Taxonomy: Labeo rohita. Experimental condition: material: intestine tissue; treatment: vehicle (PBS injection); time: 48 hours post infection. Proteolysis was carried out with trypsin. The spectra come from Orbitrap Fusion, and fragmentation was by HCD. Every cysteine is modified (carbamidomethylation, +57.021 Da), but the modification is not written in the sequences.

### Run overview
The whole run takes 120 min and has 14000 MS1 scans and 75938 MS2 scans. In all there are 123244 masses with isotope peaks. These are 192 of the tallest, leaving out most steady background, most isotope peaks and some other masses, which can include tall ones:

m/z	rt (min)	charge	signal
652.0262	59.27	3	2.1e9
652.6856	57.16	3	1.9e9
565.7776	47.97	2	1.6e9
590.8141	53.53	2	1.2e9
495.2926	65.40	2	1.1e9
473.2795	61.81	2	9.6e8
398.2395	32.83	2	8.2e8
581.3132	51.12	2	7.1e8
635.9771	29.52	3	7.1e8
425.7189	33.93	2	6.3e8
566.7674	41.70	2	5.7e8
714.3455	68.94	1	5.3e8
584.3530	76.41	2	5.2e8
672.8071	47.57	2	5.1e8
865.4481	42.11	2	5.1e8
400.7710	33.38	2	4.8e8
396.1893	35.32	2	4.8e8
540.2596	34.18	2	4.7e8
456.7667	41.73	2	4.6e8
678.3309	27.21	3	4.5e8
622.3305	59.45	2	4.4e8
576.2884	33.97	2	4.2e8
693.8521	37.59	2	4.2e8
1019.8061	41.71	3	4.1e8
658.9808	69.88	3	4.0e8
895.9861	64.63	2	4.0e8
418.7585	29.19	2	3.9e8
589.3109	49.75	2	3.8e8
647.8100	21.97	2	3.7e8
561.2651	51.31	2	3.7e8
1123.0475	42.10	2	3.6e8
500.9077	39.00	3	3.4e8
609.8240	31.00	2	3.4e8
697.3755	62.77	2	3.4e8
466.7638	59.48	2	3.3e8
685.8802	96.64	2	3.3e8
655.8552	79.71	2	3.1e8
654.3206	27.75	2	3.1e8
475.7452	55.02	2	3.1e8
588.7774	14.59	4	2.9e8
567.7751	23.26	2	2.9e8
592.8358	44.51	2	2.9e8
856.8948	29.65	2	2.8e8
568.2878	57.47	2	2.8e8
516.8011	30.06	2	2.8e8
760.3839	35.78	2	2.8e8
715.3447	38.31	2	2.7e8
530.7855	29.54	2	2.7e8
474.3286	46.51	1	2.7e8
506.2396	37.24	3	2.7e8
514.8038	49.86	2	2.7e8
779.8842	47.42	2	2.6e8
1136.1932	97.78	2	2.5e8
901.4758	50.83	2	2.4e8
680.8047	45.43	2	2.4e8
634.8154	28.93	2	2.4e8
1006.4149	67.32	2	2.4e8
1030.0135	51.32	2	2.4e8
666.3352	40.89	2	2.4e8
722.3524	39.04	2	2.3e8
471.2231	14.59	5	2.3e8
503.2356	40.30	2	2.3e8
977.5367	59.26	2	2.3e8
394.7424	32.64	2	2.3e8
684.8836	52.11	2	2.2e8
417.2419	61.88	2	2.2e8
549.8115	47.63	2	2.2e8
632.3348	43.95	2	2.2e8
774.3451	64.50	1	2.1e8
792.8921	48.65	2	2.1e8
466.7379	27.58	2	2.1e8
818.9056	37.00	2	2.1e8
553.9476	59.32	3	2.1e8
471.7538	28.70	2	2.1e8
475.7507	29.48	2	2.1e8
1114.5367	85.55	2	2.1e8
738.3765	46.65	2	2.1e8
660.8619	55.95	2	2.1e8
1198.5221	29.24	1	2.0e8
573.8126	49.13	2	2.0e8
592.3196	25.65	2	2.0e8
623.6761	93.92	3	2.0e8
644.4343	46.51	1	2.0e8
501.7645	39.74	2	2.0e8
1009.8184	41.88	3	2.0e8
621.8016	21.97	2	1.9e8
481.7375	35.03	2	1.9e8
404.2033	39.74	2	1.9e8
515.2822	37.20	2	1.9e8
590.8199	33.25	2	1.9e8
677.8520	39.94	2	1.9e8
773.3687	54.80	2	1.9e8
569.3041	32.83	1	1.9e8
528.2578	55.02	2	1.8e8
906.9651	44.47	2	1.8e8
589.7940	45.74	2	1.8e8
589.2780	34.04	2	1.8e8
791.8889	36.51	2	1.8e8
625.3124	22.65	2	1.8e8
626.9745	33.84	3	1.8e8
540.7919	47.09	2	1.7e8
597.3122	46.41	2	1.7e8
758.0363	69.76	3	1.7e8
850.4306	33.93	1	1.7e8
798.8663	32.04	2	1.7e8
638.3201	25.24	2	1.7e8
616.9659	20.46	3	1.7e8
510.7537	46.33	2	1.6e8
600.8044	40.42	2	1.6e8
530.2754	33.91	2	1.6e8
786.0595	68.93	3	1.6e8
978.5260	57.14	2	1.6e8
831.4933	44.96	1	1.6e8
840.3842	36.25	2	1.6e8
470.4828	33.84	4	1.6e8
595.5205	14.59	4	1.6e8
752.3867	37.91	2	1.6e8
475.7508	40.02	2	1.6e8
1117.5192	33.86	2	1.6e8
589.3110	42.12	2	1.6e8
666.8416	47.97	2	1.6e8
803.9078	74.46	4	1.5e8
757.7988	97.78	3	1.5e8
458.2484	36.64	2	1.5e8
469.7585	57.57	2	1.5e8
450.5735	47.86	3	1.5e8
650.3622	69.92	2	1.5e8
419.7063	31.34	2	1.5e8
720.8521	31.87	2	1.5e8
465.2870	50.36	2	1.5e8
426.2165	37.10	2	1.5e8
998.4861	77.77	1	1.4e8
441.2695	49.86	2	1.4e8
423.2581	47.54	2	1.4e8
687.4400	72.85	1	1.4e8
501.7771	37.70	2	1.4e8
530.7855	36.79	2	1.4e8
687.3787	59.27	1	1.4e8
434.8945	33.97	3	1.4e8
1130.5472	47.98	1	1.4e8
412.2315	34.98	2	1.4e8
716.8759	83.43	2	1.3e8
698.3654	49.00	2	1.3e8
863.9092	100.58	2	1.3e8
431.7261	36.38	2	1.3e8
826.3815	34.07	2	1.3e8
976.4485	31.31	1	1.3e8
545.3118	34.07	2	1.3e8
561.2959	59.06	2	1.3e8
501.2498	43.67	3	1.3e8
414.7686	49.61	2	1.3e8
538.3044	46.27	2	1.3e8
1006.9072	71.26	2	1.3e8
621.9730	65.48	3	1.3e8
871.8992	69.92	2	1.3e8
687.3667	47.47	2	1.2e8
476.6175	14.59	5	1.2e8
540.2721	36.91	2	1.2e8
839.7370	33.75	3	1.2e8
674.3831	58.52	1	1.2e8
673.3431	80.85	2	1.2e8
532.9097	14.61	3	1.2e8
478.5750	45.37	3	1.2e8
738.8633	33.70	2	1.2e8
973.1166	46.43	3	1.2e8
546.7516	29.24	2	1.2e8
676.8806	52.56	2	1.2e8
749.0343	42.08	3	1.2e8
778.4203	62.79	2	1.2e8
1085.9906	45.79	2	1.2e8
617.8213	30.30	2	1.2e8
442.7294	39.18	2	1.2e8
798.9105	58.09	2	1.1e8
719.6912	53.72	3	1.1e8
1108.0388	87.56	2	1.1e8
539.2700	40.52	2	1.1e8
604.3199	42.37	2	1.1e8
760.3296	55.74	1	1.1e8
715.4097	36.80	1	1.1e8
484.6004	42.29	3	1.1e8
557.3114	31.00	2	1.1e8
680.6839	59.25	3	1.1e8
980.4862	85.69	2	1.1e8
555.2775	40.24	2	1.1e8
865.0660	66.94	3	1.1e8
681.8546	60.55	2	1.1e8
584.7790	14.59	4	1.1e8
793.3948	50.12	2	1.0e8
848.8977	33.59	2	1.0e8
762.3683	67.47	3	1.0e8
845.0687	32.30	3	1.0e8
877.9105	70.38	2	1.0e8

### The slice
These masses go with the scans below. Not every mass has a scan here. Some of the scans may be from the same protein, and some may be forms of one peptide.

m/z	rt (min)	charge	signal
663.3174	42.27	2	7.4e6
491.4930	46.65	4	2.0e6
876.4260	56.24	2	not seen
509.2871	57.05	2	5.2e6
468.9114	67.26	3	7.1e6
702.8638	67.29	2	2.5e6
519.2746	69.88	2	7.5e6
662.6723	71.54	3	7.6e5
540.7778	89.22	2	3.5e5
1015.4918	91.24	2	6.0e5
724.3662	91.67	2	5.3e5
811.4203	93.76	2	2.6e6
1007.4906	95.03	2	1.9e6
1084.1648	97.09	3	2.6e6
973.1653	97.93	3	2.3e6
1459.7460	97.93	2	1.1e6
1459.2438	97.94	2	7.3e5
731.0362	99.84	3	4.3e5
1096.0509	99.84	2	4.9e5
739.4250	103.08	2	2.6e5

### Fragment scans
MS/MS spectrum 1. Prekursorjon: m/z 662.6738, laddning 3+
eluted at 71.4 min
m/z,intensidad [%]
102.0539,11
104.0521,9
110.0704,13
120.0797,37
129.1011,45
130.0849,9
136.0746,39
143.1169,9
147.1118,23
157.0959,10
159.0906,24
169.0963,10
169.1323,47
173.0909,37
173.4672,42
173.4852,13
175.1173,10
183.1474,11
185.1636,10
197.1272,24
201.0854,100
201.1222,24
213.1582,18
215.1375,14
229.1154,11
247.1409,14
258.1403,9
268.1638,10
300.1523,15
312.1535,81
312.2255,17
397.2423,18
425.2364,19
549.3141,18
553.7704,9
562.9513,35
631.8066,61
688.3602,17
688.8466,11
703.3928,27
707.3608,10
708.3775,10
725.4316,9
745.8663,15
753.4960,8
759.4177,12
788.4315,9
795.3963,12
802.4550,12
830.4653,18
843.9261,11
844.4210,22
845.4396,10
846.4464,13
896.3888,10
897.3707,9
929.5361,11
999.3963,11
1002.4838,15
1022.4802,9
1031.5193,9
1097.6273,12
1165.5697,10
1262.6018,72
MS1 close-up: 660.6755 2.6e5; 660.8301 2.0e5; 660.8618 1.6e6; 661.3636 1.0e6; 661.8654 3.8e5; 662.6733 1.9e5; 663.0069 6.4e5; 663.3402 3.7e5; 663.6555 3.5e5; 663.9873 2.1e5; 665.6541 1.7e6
Assignment: AEVPVDIPYGTHGLFNEK
Chance of being right: 99%
Peak assignments: 147.1118 [y1], 707.3608 [y6], 844.4210 [y7], 1002.4838 [y9], 1165.5697 [y10], 1262.6018 [y11], 631.8066 [y11²⁺], 688.3602 [y12²⁺], 745.8663 [y13²⁺], 795.3963 [y14²⁺], 843.9261 [y15²⁺], 562.9513 [y15³⁺], 201.0854 [b2], 300.1523 [b3], 129.1011 [y1-H2O], 130.0849 [y1-NH3], 258.1403 [y2-H2O], 173.0909 [a2], 169.1323 [int VP-CO], 197.1272 [int VP], 201.1222 [int EV-CO], 229.1154 [int EV], 312.1535 [int PVD], 425.2364 [int EVPV], 102.0539 [imm. E], 110.0704 [imm. H], 120.0797 [imm. F], 136.0746 [imm. Y]

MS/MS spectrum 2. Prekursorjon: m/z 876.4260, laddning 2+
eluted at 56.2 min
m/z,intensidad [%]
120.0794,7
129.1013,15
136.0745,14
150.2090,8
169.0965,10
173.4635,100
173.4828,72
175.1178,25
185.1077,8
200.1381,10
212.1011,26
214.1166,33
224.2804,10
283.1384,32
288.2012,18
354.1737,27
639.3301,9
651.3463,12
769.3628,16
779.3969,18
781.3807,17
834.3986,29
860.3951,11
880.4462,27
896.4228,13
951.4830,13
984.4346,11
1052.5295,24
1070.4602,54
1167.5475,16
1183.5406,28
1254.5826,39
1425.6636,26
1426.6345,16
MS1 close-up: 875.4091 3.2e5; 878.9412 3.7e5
Assignment: VNLGNSDTATQYAEIR
Chance of being right: 90%
Peak assignments: 175.1178 [y1], 288.2012 [y2], 651.3463 [y5], 779.3969 [y6], 880.4462 [y7], 951.4830 [y8], 1052.5295 [y9], 1167.5475 [y10], 1254.5826 [y11], 1425.6636 [y13], 214.1166 [b2], 136.0745 [imm. Y]

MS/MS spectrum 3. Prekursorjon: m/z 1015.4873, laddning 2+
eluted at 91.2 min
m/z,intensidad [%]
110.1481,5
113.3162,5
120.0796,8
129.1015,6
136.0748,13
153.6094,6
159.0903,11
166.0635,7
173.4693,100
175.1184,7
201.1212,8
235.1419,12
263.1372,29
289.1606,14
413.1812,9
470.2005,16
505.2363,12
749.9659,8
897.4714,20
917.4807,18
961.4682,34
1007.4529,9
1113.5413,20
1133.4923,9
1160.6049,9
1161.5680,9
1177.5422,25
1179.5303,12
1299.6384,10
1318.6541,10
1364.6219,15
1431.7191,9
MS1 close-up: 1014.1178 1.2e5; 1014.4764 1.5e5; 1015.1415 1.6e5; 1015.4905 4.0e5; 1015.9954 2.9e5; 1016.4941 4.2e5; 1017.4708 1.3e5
Assignment: VYIGSFWSEPLM[Oxidation]VTDNR
Chance of being right: 90%
Peak assignments: 175.1184 [y1], 289.1606 [y2], 505.2363 [y4], 961.4682 [y8], 1177.5422 [y10], 263.1372 [b2], 897.4714 [y8-CH4SO], 1113.5413 [y10-CH4SO], 235.1419 [a2], 120.0796 [imm. F], 136.0748 [imm. Y], 159.0903 [imm. W]

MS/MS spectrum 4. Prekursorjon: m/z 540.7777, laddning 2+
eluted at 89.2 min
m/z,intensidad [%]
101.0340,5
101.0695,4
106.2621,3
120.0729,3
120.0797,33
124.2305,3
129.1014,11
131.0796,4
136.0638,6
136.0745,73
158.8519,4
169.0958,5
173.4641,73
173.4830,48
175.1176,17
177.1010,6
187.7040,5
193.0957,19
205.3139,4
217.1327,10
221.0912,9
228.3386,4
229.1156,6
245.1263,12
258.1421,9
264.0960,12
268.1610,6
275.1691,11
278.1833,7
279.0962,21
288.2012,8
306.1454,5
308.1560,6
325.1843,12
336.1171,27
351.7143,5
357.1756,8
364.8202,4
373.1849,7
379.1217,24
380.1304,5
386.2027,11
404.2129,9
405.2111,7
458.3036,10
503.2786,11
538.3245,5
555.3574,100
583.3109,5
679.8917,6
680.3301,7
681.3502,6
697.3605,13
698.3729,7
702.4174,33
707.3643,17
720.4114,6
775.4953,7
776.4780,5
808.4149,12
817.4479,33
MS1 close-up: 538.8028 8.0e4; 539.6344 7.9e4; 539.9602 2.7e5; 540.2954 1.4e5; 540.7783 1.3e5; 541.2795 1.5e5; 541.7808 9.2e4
Assignment: [Carbamyl]-GYDFPAVLR
Chance of being right: 75%
Alternatives: [Carbamyl]-GYDFPAVIR (10%)
The sequence fits with Ile and with Leu.
Peak assignments for the leading candidate: 175.1176 [y1], 288.2012 [y2], 458.3036 [y4], 555.3574 [y5], 278.1833 [y5²⁺], 702.4174 [y6], 351.7143 [y6²⁺], 817.4479 [y7], 101.0340 [b1], 264.0960 [b2], 379.1217 [b3], 538.3245 [y5-NH3], 169.0958 [int PA], 217.1327 [int FP-CO], 245.1263 [int FP], 268.1610 [int PAV], 279.0962 [int YD], 120.0797 [imm. F], 136.0745 [imm. Y]

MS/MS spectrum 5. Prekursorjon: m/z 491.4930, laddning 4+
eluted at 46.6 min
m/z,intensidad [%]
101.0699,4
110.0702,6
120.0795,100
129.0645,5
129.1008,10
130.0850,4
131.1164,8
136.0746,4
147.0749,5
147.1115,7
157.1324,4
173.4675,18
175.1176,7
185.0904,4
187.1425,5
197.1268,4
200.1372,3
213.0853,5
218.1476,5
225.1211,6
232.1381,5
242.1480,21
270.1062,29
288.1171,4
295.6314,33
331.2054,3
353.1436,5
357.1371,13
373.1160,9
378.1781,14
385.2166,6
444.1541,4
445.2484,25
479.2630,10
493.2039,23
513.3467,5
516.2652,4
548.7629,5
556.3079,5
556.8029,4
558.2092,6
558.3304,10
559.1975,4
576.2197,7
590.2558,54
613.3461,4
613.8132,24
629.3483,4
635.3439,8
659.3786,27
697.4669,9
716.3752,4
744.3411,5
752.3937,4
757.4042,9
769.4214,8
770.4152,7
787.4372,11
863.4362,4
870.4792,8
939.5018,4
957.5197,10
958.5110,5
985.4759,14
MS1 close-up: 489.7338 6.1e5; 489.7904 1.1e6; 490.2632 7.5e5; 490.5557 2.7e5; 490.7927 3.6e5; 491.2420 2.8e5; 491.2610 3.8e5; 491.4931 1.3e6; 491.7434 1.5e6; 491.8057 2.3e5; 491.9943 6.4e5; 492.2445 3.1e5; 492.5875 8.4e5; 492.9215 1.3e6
Assignment: IQLQHHISPGDFPDCAK
Chance of being right: 99%
Peak assignments: 147.1115 [y1], 218.1476 [y2], 378.1781 [y3], 493.2039 [y4], 590.2558 [y5], 295.6314 [y5²⁺], 242.1480 [b2], 757.4042 [b6], 870.4792 [b7], 957.5197 [b8], 479.2630 [b8²⁺], 613.8132 [b11²⁺], 129.1008 [y1-H2O], 130.0850 [y1-NH3], 200.1372 [y2-H2O], 225.1211 [b2-NH3], 939.5018 [b8-H2O], 185.0904 [int SP], 213.0853 [int PD], 270.1062 [int PGD], 357.1371 [int SPGD], 373.1160 [int PDC], 444.1541 [int PDCA], 516.2652 [int LQHH], 101.0699 [imm. Q], 110.0702 [imm. H], 120.0795 [imm. F]

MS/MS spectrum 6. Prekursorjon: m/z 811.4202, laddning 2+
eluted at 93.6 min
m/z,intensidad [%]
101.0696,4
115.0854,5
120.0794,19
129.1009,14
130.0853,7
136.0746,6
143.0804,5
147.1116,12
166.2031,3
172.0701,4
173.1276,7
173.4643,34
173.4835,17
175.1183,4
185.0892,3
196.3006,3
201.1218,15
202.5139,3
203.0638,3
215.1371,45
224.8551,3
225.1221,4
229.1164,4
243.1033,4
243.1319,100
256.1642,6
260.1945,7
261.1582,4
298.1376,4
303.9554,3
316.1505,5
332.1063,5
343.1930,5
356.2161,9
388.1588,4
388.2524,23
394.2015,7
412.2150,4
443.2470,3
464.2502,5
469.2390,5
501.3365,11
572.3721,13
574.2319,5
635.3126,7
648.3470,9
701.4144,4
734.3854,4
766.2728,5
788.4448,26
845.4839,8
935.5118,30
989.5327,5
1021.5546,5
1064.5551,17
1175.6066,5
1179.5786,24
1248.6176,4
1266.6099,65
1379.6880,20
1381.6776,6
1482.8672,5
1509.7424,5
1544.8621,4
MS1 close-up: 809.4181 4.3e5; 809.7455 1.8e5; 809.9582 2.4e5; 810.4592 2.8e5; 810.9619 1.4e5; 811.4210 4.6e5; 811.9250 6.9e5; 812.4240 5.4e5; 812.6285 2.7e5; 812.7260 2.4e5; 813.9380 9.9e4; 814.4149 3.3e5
Assignment: LEISDEFSEAIGALK
Chance of being right: 99%
Peak assignments: 147.1116 [y1], 260.1945 [y2], 388.2524 [y4], 501.3365 [y5], 572.3721 [y6], 701.4144 [y7], 788.4448 [y8], 935.5118 [y9], 1064.5551 [y10], 1179.5786 [y11], 1266.6099 [y12], 1379.6880 [y13], 243.1319 [b2], 356.2161 [b3], 443.2470 [b4], 129.1009 [y1-H2O], 130.0853 [y1-NH3], 225.1221 [b2-H2O], 215.1371 [a2], 173.1276 [int IS-CO], 201.1218 [int IS], 203.0638 [int SD], 298.1376 [int ISD-H2O], 316.1505 [int ISD], 332.1063 [int SDE], 120.0794 [imm. F]

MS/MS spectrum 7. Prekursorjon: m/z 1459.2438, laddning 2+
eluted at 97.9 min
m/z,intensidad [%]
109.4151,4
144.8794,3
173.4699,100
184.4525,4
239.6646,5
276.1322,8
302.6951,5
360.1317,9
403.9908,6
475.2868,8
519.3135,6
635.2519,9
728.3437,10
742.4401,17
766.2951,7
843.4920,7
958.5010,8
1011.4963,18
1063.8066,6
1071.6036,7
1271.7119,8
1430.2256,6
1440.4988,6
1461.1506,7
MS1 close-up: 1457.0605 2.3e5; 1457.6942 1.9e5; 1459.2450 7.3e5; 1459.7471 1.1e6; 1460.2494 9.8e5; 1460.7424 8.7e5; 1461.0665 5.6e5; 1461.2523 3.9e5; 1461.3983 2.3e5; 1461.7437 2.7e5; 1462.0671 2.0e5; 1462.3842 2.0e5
Assignment: FQCAQMPNQVLESISIIDTPGILSGAK
Chance of being right: 90%
Peak assignments: 475.2868 [y5], 742.4401 [y8], 843.4920 [y9], 958.5010 [y10], 1071.6036 [y11], 1271.7119 [y13], 276.1322 [b2], 635.2519 [b5], 766.2951 [b6], 360.1317 [int QCA]

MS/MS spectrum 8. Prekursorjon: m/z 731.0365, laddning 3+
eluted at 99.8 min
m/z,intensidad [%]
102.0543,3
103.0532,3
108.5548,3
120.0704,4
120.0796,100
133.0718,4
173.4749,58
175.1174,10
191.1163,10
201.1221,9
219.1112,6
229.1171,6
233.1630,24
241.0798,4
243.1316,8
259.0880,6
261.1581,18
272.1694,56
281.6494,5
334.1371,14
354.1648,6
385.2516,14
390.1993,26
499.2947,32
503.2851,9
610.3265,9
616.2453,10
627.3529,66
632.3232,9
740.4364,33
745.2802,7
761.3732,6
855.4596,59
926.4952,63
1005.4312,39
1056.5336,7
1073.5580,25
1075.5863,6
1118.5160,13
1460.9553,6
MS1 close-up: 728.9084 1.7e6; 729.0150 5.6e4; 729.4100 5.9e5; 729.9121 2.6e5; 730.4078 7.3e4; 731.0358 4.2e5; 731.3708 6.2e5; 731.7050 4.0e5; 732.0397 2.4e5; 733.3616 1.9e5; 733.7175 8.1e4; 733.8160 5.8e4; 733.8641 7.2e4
Assignment: LFELEEEDLFADIQNLPR
Chance of being right: 99%
Peak assignments: 175.1174 [y1], 272.1694 [y2], 385.2516 [y3], 499.2947 [y4], 627.3529 [y5], 740.4364 [y6], 855.4596 [y7], 926.4952 [y8], 1073.5580 [y9], 261.1581 [b2], 390.1993 [b3], 503.2851 [b4], 632.3232 [b5], 761.3732 [b6], 1005.4312 [b8], 1118.5160 [b9], 610.3265 [y5-NH3], 1056.5336 [y9-NH3], 233.1630 [a2], 191.1163 [int FA-CO], 201.1221 [int DL-CO], 219.1112 [int FA], 229.1171 [int DL], 241.0798 [int EE-H2O], 243.1316 [int EL], 259.0880 [int EE], 334.1371 [int FAD], 102.0543 [imm. E], 120.0796 [imm. F]

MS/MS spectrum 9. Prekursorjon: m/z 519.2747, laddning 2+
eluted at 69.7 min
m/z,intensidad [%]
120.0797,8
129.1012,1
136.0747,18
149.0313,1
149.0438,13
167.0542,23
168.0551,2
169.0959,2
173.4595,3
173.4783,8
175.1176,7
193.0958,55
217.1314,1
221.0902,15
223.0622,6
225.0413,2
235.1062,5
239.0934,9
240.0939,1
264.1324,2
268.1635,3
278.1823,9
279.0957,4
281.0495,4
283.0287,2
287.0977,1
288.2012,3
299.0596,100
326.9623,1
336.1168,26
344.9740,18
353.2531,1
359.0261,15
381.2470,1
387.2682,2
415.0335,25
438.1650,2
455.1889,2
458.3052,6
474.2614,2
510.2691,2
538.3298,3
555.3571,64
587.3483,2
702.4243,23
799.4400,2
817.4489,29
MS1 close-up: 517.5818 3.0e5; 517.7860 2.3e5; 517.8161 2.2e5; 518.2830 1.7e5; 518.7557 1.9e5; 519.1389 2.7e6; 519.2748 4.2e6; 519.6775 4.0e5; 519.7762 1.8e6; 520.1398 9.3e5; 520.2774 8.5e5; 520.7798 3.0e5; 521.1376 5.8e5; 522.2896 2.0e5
Assignment: GYDFPAVLR
Chance of being right: 85%
Alternatives: GYDFPAVIR (15%)
The sequence fits with Ile and with Leu.
Peak assignments for the leading candidate: 175.1176 [y1], 288.2012 [y2], 387.2682 [y3], 458.3052 [y4], 555.3571 [y5], 278.1823 [y5²⁺], 702.4243 [y6], 817.4489 [y7], 221.0902 [b2], 336.1168 [b3], 538.3298 [y5-NH3], 799.4400 [y7-H2O], 193.0958 [a2], 510.2691 [precursor-H2O²⁺], 169.0959 [int PA], 268.1635 [int PAV], 279.0957 [int YD], 381.2470 [int PAVL], 120.0797 [imm. F], 136.0747 [imm. Y]

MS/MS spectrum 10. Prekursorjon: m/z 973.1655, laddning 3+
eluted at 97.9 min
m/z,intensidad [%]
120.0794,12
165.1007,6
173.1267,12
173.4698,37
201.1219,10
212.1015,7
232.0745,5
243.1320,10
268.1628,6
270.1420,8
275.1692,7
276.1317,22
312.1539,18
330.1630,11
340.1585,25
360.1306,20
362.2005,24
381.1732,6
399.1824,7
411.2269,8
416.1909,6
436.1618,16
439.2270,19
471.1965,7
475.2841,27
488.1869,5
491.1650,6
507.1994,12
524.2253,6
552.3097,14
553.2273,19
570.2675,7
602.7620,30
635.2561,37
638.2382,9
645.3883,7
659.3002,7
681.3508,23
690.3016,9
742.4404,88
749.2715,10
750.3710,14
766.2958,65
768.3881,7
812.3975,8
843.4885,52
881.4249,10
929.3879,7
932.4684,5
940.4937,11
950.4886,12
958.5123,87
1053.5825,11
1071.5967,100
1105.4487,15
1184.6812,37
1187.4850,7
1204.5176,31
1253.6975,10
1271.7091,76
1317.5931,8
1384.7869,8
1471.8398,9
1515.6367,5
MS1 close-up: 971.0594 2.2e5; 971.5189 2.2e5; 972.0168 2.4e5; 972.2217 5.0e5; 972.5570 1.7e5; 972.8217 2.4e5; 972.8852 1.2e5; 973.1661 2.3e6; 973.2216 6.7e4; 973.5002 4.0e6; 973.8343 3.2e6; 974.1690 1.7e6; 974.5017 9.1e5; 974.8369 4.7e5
The same neutral mass as scan 7, in a different charge state and at about the same time. Recurring here: scan 7's b5, b6, y5, y8, y9, y10, y11 and y13.
Assignment: FQCAQMPNQVLESISIIDTPGILSGAK
Chance of being right: 99%
Peak assignments: 275.1692 [y3], 362.2005 [y4], 475.2841 [y5], 645.3883 [y7], 742.4404 [y8], 843.4885 [y9], 958.5123 [y10], 1071.5967 [y11], 1184.6812 [y12], 1271.7091 [y13], 1384.7869 [y14], 276.1317 [b2], 436.1618 [b3], 507.1994 [b4], 635.2561 [b5], 766.2958 [b6], 1105.4487 [b9], 1204.5176 [b10], 1317.5931 [b11], 201.1219 [y2-NH3], 1053.5825 [y11-H2O], 1253.6975 [y13-H2O], 749.2715 [b6-NH3], 1187.4850 [b10-NH3], 212.1015 [int PN], 232.0745 [int CA], 243.1320 [int LE], 268.1628 [int PGI], 312.1539 [int LES-H2O], 330.1630 [int LES], 340.1585 [int PNQ], 360.1306 [int QCA], 439.2270 [int PNQV], 471.1965 [int QMPN], 488.1869 [int QCAQ], 552.3097 [int PNQVL], 681.3508 [int PNQVLE], 120.0794 [imm. F]

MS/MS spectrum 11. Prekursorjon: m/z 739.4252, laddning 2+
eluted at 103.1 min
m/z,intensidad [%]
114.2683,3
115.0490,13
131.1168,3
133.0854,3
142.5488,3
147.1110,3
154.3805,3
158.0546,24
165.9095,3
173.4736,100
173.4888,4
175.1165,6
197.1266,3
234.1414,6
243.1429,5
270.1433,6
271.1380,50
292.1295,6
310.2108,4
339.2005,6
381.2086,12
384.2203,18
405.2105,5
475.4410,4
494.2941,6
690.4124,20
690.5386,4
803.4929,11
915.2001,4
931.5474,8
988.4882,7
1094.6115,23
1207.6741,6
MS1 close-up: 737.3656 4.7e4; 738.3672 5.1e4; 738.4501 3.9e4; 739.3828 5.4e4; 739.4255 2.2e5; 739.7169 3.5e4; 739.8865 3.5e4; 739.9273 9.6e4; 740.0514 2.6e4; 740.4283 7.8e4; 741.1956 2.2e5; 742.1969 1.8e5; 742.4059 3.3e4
Assignment: [Carbamyl]-NLIYQLPVIFSK
Chance of being right: 90%
Peak assignments: 147.1110 [y1], 234.1414 [y2], 381.2086 [y3], 494.2941 [y4], 690.4124 [y6], 803.4929 [y7], 931.5474 [y8], 1094.6115 [y9], 1207.6741 [y10], 158.0546 [b1], 271.1380 [b2], 384.2203 [b3], 243.1429 [a2], 197.1266 [int PV], 310.2108 [int LPV], 339.2005 [int QLP], 405.2105 [int IYQ]

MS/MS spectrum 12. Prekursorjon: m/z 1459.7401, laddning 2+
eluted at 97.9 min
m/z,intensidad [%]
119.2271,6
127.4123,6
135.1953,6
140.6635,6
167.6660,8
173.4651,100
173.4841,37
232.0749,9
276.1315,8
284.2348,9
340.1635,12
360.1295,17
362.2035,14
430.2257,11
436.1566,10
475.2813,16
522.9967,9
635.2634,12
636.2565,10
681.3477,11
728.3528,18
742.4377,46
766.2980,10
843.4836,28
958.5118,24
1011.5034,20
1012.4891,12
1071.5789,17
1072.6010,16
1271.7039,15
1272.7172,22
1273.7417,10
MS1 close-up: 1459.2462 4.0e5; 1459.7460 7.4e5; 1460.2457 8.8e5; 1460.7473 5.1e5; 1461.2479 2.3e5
Against scan 10, the neutral mass is about 0.99 Da heavier. Shared peaks include that scan's b6, y4, y5, y8, y9, y10, y11 and y13.
Assignment: FQCAQMPN[Deamidated]QVLESISIIDTPGILSGAK
Chance of being right: 50%
Alternatives: FQCAQMPNQVLESISIIDTPGILSGAK as its M+1 isotope (25%); FQCAQMPNQ[Deamidated]VLESISIIDTPGILSGAK (10%)
The extra dalton could be deamidation or an isotope peak.
Peak assignments for the leading candidate: 362.2035 [y4], 475.2813 [y5], 742.4377 [y8], 843.4836 [y9], 958.5118 [y10], 1071.5789 [y11], 1271.7039 [y13], 276.1315 [b2], 436.1566 [b3], 635.2634 [b5], 766.2980 [b6], 360.1295 [int QCA], 1272.7172 [y13 iso1]

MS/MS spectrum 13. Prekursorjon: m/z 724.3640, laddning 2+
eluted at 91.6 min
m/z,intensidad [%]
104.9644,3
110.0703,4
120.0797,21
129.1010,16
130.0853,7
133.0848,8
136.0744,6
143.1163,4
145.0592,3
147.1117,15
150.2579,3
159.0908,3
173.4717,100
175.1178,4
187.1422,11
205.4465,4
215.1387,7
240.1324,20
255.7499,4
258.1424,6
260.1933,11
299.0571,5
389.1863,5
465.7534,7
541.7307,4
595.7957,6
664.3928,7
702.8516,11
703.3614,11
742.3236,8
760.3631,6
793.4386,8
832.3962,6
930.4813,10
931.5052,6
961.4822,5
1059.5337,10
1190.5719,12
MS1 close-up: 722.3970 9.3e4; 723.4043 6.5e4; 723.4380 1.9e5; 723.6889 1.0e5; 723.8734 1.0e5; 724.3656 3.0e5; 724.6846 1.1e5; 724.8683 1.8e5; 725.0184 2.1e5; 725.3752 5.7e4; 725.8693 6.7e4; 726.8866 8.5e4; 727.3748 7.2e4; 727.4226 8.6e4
Assignment: [Carbamyl]-TLMEHELSGFLK
Chance of being right: 90%
Peak assignments: 147.1117 [y1], 260.1933 [y2], 664.3928 [y6], 793.4386 [y7], 930.4813 [y8], 465.7534 [y8²⁺], 1059.5337 [y9], 1190.5719 [y10], 595.7957 [y10²⁺], 145.0592 [b1], 258.1424 [b2], 389.1863 [b3], 129.1010 [y1-H2O], 130.0853 [y1-NH3], 240.1324 [b2-H2O], 110.0703 [imm. H], 120.0797 [imm. F]

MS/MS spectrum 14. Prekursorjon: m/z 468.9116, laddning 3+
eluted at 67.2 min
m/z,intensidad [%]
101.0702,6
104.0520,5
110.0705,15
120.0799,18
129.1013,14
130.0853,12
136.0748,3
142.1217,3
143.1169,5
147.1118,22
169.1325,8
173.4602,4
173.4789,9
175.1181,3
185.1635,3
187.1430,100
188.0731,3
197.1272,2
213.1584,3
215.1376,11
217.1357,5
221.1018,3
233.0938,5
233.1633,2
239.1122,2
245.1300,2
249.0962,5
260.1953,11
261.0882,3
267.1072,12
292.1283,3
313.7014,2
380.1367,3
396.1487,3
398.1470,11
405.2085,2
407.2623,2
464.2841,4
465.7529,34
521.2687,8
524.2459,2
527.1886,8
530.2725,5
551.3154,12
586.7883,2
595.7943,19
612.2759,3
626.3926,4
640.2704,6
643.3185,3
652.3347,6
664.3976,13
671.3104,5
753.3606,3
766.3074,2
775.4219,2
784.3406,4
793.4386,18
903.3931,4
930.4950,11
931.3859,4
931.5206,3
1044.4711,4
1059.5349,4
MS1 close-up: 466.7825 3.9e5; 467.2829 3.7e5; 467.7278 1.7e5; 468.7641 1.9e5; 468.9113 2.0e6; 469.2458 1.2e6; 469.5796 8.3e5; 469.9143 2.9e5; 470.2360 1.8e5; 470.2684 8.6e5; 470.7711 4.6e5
Compared with scan 13, this peptide measures about 43.00 Da lighter. Shared peaks include that scan's y1, y2, y6, y7, y8, y8²⁺, y9 and y10²⁺. Moved by the same mass: that scan's b2 to 215.1376.
Assignment: TLMEHELSGFLK
Chance of being right: 99%
Peak assignments: 147.1118 [y1], 260.1953 [y2], 407.2623 [y3], 464.2841 [y4], 551.3154 [y5], 664.3976 [y6], 793.4386 [y7], 930.4950 [y8], 465.7529 [y8²⁺], 1059.5349 [y9], 530.2725 [y9²⁺], 595.7943 [y10²⁺], 652.3347 [y11²⁺], 215.1376 [b2], 612.2759 [b5], 129.1013 [y1-H2O], 130.0853 [y1-NH3], 775.4219 [y7-H2O], 521.2687 [y9-H2O²⁺], 586.7883 [y10-H2O²⁺], 197.1272 [b2-H2O], 187.1430 [a2], 217.1357 [int LM-CO], 233.0938 [int ME-CO], 239.1122 [int EH-CO], 245.1300 [int LM], 249.0962 [int EH-H2O], 261.0882 [int ME], 267.1072 [int EH], 292.1283 [int SGF], 380.1367 [int MEH-H2O], 396.1487 [int EHE], 398.1470 [int MEH], 405.2085 [int LSGF], 527.1886 [int MEHE], 104.0520 [imm. M], 110.0705 [imm. H], 120.0799 [imm. F]

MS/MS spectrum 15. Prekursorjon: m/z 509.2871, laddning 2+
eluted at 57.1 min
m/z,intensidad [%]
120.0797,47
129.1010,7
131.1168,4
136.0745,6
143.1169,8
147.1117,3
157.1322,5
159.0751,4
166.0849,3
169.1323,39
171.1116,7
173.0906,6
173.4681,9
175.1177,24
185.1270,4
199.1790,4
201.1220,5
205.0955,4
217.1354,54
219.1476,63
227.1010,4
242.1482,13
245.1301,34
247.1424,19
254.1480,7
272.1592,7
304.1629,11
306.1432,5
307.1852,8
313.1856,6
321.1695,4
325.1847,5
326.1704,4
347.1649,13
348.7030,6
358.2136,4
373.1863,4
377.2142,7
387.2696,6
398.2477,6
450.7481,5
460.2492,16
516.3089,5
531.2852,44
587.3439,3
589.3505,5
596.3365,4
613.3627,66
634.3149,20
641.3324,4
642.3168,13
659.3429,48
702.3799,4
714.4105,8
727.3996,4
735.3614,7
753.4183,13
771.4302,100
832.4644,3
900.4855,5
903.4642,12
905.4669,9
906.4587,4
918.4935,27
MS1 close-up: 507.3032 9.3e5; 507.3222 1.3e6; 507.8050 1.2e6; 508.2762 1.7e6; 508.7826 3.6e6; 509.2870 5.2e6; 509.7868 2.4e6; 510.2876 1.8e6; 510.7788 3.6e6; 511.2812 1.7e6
Assignment: VFGTPEVLR
Chance of being right: 90%
Peak assignments: 175.1177 [y1], 387.2696 [y3], 516.3089 [y4], 613.3627 [y5], 307.1852 [y5²⁺], 714.4105 [y6], 771.4302 [y7], 918.4935 [y8], 247.1424 [b2], 304.1629 [b3], 596.3365 [y5-NH3], 348.7030 [y6-H2O²⁺], 753.4183 [y7-H2O], 377.2142 [y7-H2O²⁺], 900.4855 [y8-H2O], 450.7481 [y8-H2O²⁺], 219.1476 [a2], 159.0751 [int GT], 205.0955 [int FG], 227.1010 [int PE], 306.1432 [int FGT], 326.1704 [int PEV], 120.0797 [imm. F]
Probably co-isolated: LMIQALGDR (2+), giving 245.1301 [b2], 347.1649 [y3], 358.2136 [b3], 460.2492 [y4], 531.2852 [y5], 659.3429 [y6], 903.4642 [y8]

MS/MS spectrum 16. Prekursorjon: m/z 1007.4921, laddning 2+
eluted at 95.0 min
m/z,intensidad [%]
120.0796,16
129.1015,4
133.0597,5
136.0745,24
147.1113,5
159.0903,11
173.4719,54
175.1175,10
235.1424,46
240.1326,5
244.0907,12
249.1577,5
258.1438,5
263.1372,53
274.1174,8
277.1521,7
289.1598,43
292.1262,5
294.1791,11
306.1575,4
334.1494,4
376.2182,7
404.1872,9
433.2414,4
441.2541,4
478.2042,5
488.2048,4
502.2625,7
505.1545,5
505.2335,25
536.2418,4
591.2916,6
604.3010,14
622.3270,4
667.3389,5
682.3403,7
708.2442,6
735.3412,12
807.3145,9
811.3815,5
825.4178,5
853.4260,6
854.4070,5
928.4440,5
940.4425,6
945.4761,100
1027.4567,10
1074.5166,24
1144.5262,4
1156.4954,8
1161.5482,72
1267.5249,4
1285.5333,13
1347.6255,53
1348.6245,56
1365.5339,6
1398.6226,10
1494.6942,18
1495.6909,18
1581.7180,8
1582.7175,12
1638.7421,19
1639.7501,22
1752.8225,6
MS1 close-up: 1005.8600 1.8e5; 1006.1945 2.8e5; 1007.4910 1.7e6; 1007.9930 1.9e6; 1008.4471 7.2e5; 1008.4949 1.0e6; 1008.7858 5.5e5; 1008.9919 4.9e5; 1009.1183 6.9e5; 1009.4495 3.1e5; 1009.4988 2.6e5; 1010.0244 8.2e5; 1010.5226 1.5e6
Relative to scan 3, this peptide measures about 15.99 Da lighter. Recurring here: scan 3's b2, y1, y2 and y4. Moved by the same mass: scan 3's y8 to 945.4761, y10 to 1161.5482.
Assignment: VYIGSFWSEPLMVTDNR
Chance of being right: 99%
Peak assignments: 175.1175 [y1], 289.1598 [y2], 404.1872 [y3], 505.2335 [y4], 604.3010 [y5], 735.3412 [y6], 945.4761 [y8], 1074.5166 [y9], 1161.5482 [y10], 1347.6255 [y11], 1494.6942 [y12], 1581.7180 [y13], 1638.7421 [y14], 263.1372 [b2], 376.2182 [b3], 433.2414 [b4], 667.3389 [b6], 853.4260 [b7], 940.4425 [b8], 488.2048 [y4-NH3], 928.4440 [y8-NH3], 1144.5262 [y10-NH3], 502.2625 [b5-H2O], 235.1424 [a2], 825.4178 [a7], 240.1326 [int IGS-H2O], 249.1577 [int YI-CO], 258.1438 [int IGS], 274.1174 [int WS], 277.1521 [int YI], 292.1262 [int GSF], 478.2042 [int GSFW], 120.0796 [imm. F], 136.0745 [imm. Y], 159.0903 [imm. W], 1348.6245 [y11 iso1], 1495.6909 [y12 iso1], 1582.7175 [y13 iso1], 1639.7501 [y14 iso1]

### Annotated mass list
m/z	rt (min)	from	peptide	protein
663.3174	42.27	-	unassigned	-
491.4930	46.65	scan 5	IQLQHHISPGDFPDCAK	EH domain-containing protein 2 (A0ABQ8LTC3)
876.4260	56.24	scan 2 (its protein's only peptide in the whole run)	VNLGNSDTATQYAEIR	Carcinoembryonic antigen-related cell adhesion molecule 20-like protein (A0A498N7K2) (rests on one peptide)
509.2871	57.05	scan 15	VFGTPEVLR	EH domain-containing protein 2 (A0ABQ8LTC3)
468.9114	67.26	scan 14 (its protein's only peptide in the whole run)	TLMEHELSGFLK	Protein S100 (A0ABQ8LQZ5) (rests on one peptide)
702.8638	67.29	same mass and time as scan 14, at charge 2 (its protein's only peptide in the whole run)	TLMEHELSGFLK	Protein S100 (A0ABQ8LQZ5) (rests on one peptide)
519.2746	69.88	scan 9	GYDFPAVLR	EH domain-containing protein 2 (A0ABQ8LTC3)
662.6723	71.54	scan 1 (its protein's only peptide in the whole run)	AEVPVDIPYGTHGLFNEK	Beta,beta-carotene 9',10'-oxygenase (A0ABQ8MPY2) (rests on one peptide)
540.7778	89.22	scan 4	[Carbamyl]-GYDFPAVLR (I or L uncertain)	EH domain-containing protein 2 (A0ABQ8LTC3)
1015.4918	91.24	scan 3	VYIGSFWSEPLM[Oxidation]VTDNR	EH domain-containing protein 2 (A0ABQ8LTC3)
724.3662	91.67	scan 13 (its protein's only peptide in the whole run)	[Carbamyl]-TLMEHELSGFLK	Protein S100 (A0ABQ8LQZ5) (rests on one peptide)
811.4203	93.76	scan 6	LEISDEFSEAIGALK	EH domain-containing protein 2 (A0ABQ8LTC3)
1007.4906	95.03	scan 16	VYIGSFWSEPLMVTDNR	EH domain-containing protein 2 (A0ABQ8LTC3)
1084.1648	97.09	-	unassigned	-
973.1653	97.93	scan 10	FQCAQMPNQVLESISIIDTPGILSGAK	EH domain-containing protein 2 (A0ABQ8LTC3)
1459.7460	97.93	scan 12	FQCAQMPN[Deamidated]QVLESISIIDTPGILSGAK (uncertain)	EH domain-containing protein 2 (A0ABQ8LTC3)
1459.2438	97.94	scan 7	FQCAQMPNQVLESISIIDTPGILSGAK	EH domain-containing protein 2 (A0ABQ8LTC3)
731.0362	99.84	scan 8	LFELEEEDLFADIQNLPR	EH domain-containing protein 2 (A0ABQ8LTC3)
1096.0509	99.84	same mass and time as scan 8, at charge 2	LFELEEEDLFADIQNLPR	EH domain-containing protein 2 (A0ABQ8LTC3)
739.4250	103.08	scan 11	[Carbamyl]-NLIYQLPVIFSK	EH domain-containing protein 2 (A0ABQ8LTC3)

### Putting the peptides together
- Scans 3, 4, 5, 6, 7, 8, 9, 10, 11, 12, 15 and 16: 8 peptides of EH domain-containing protein 2 (H4Q32_014268, A0ABQ8LTC3). These scans cover residues 176-202, 208-216, 234-248, 283-308, 310-327 and 343-371 of its 558 residues.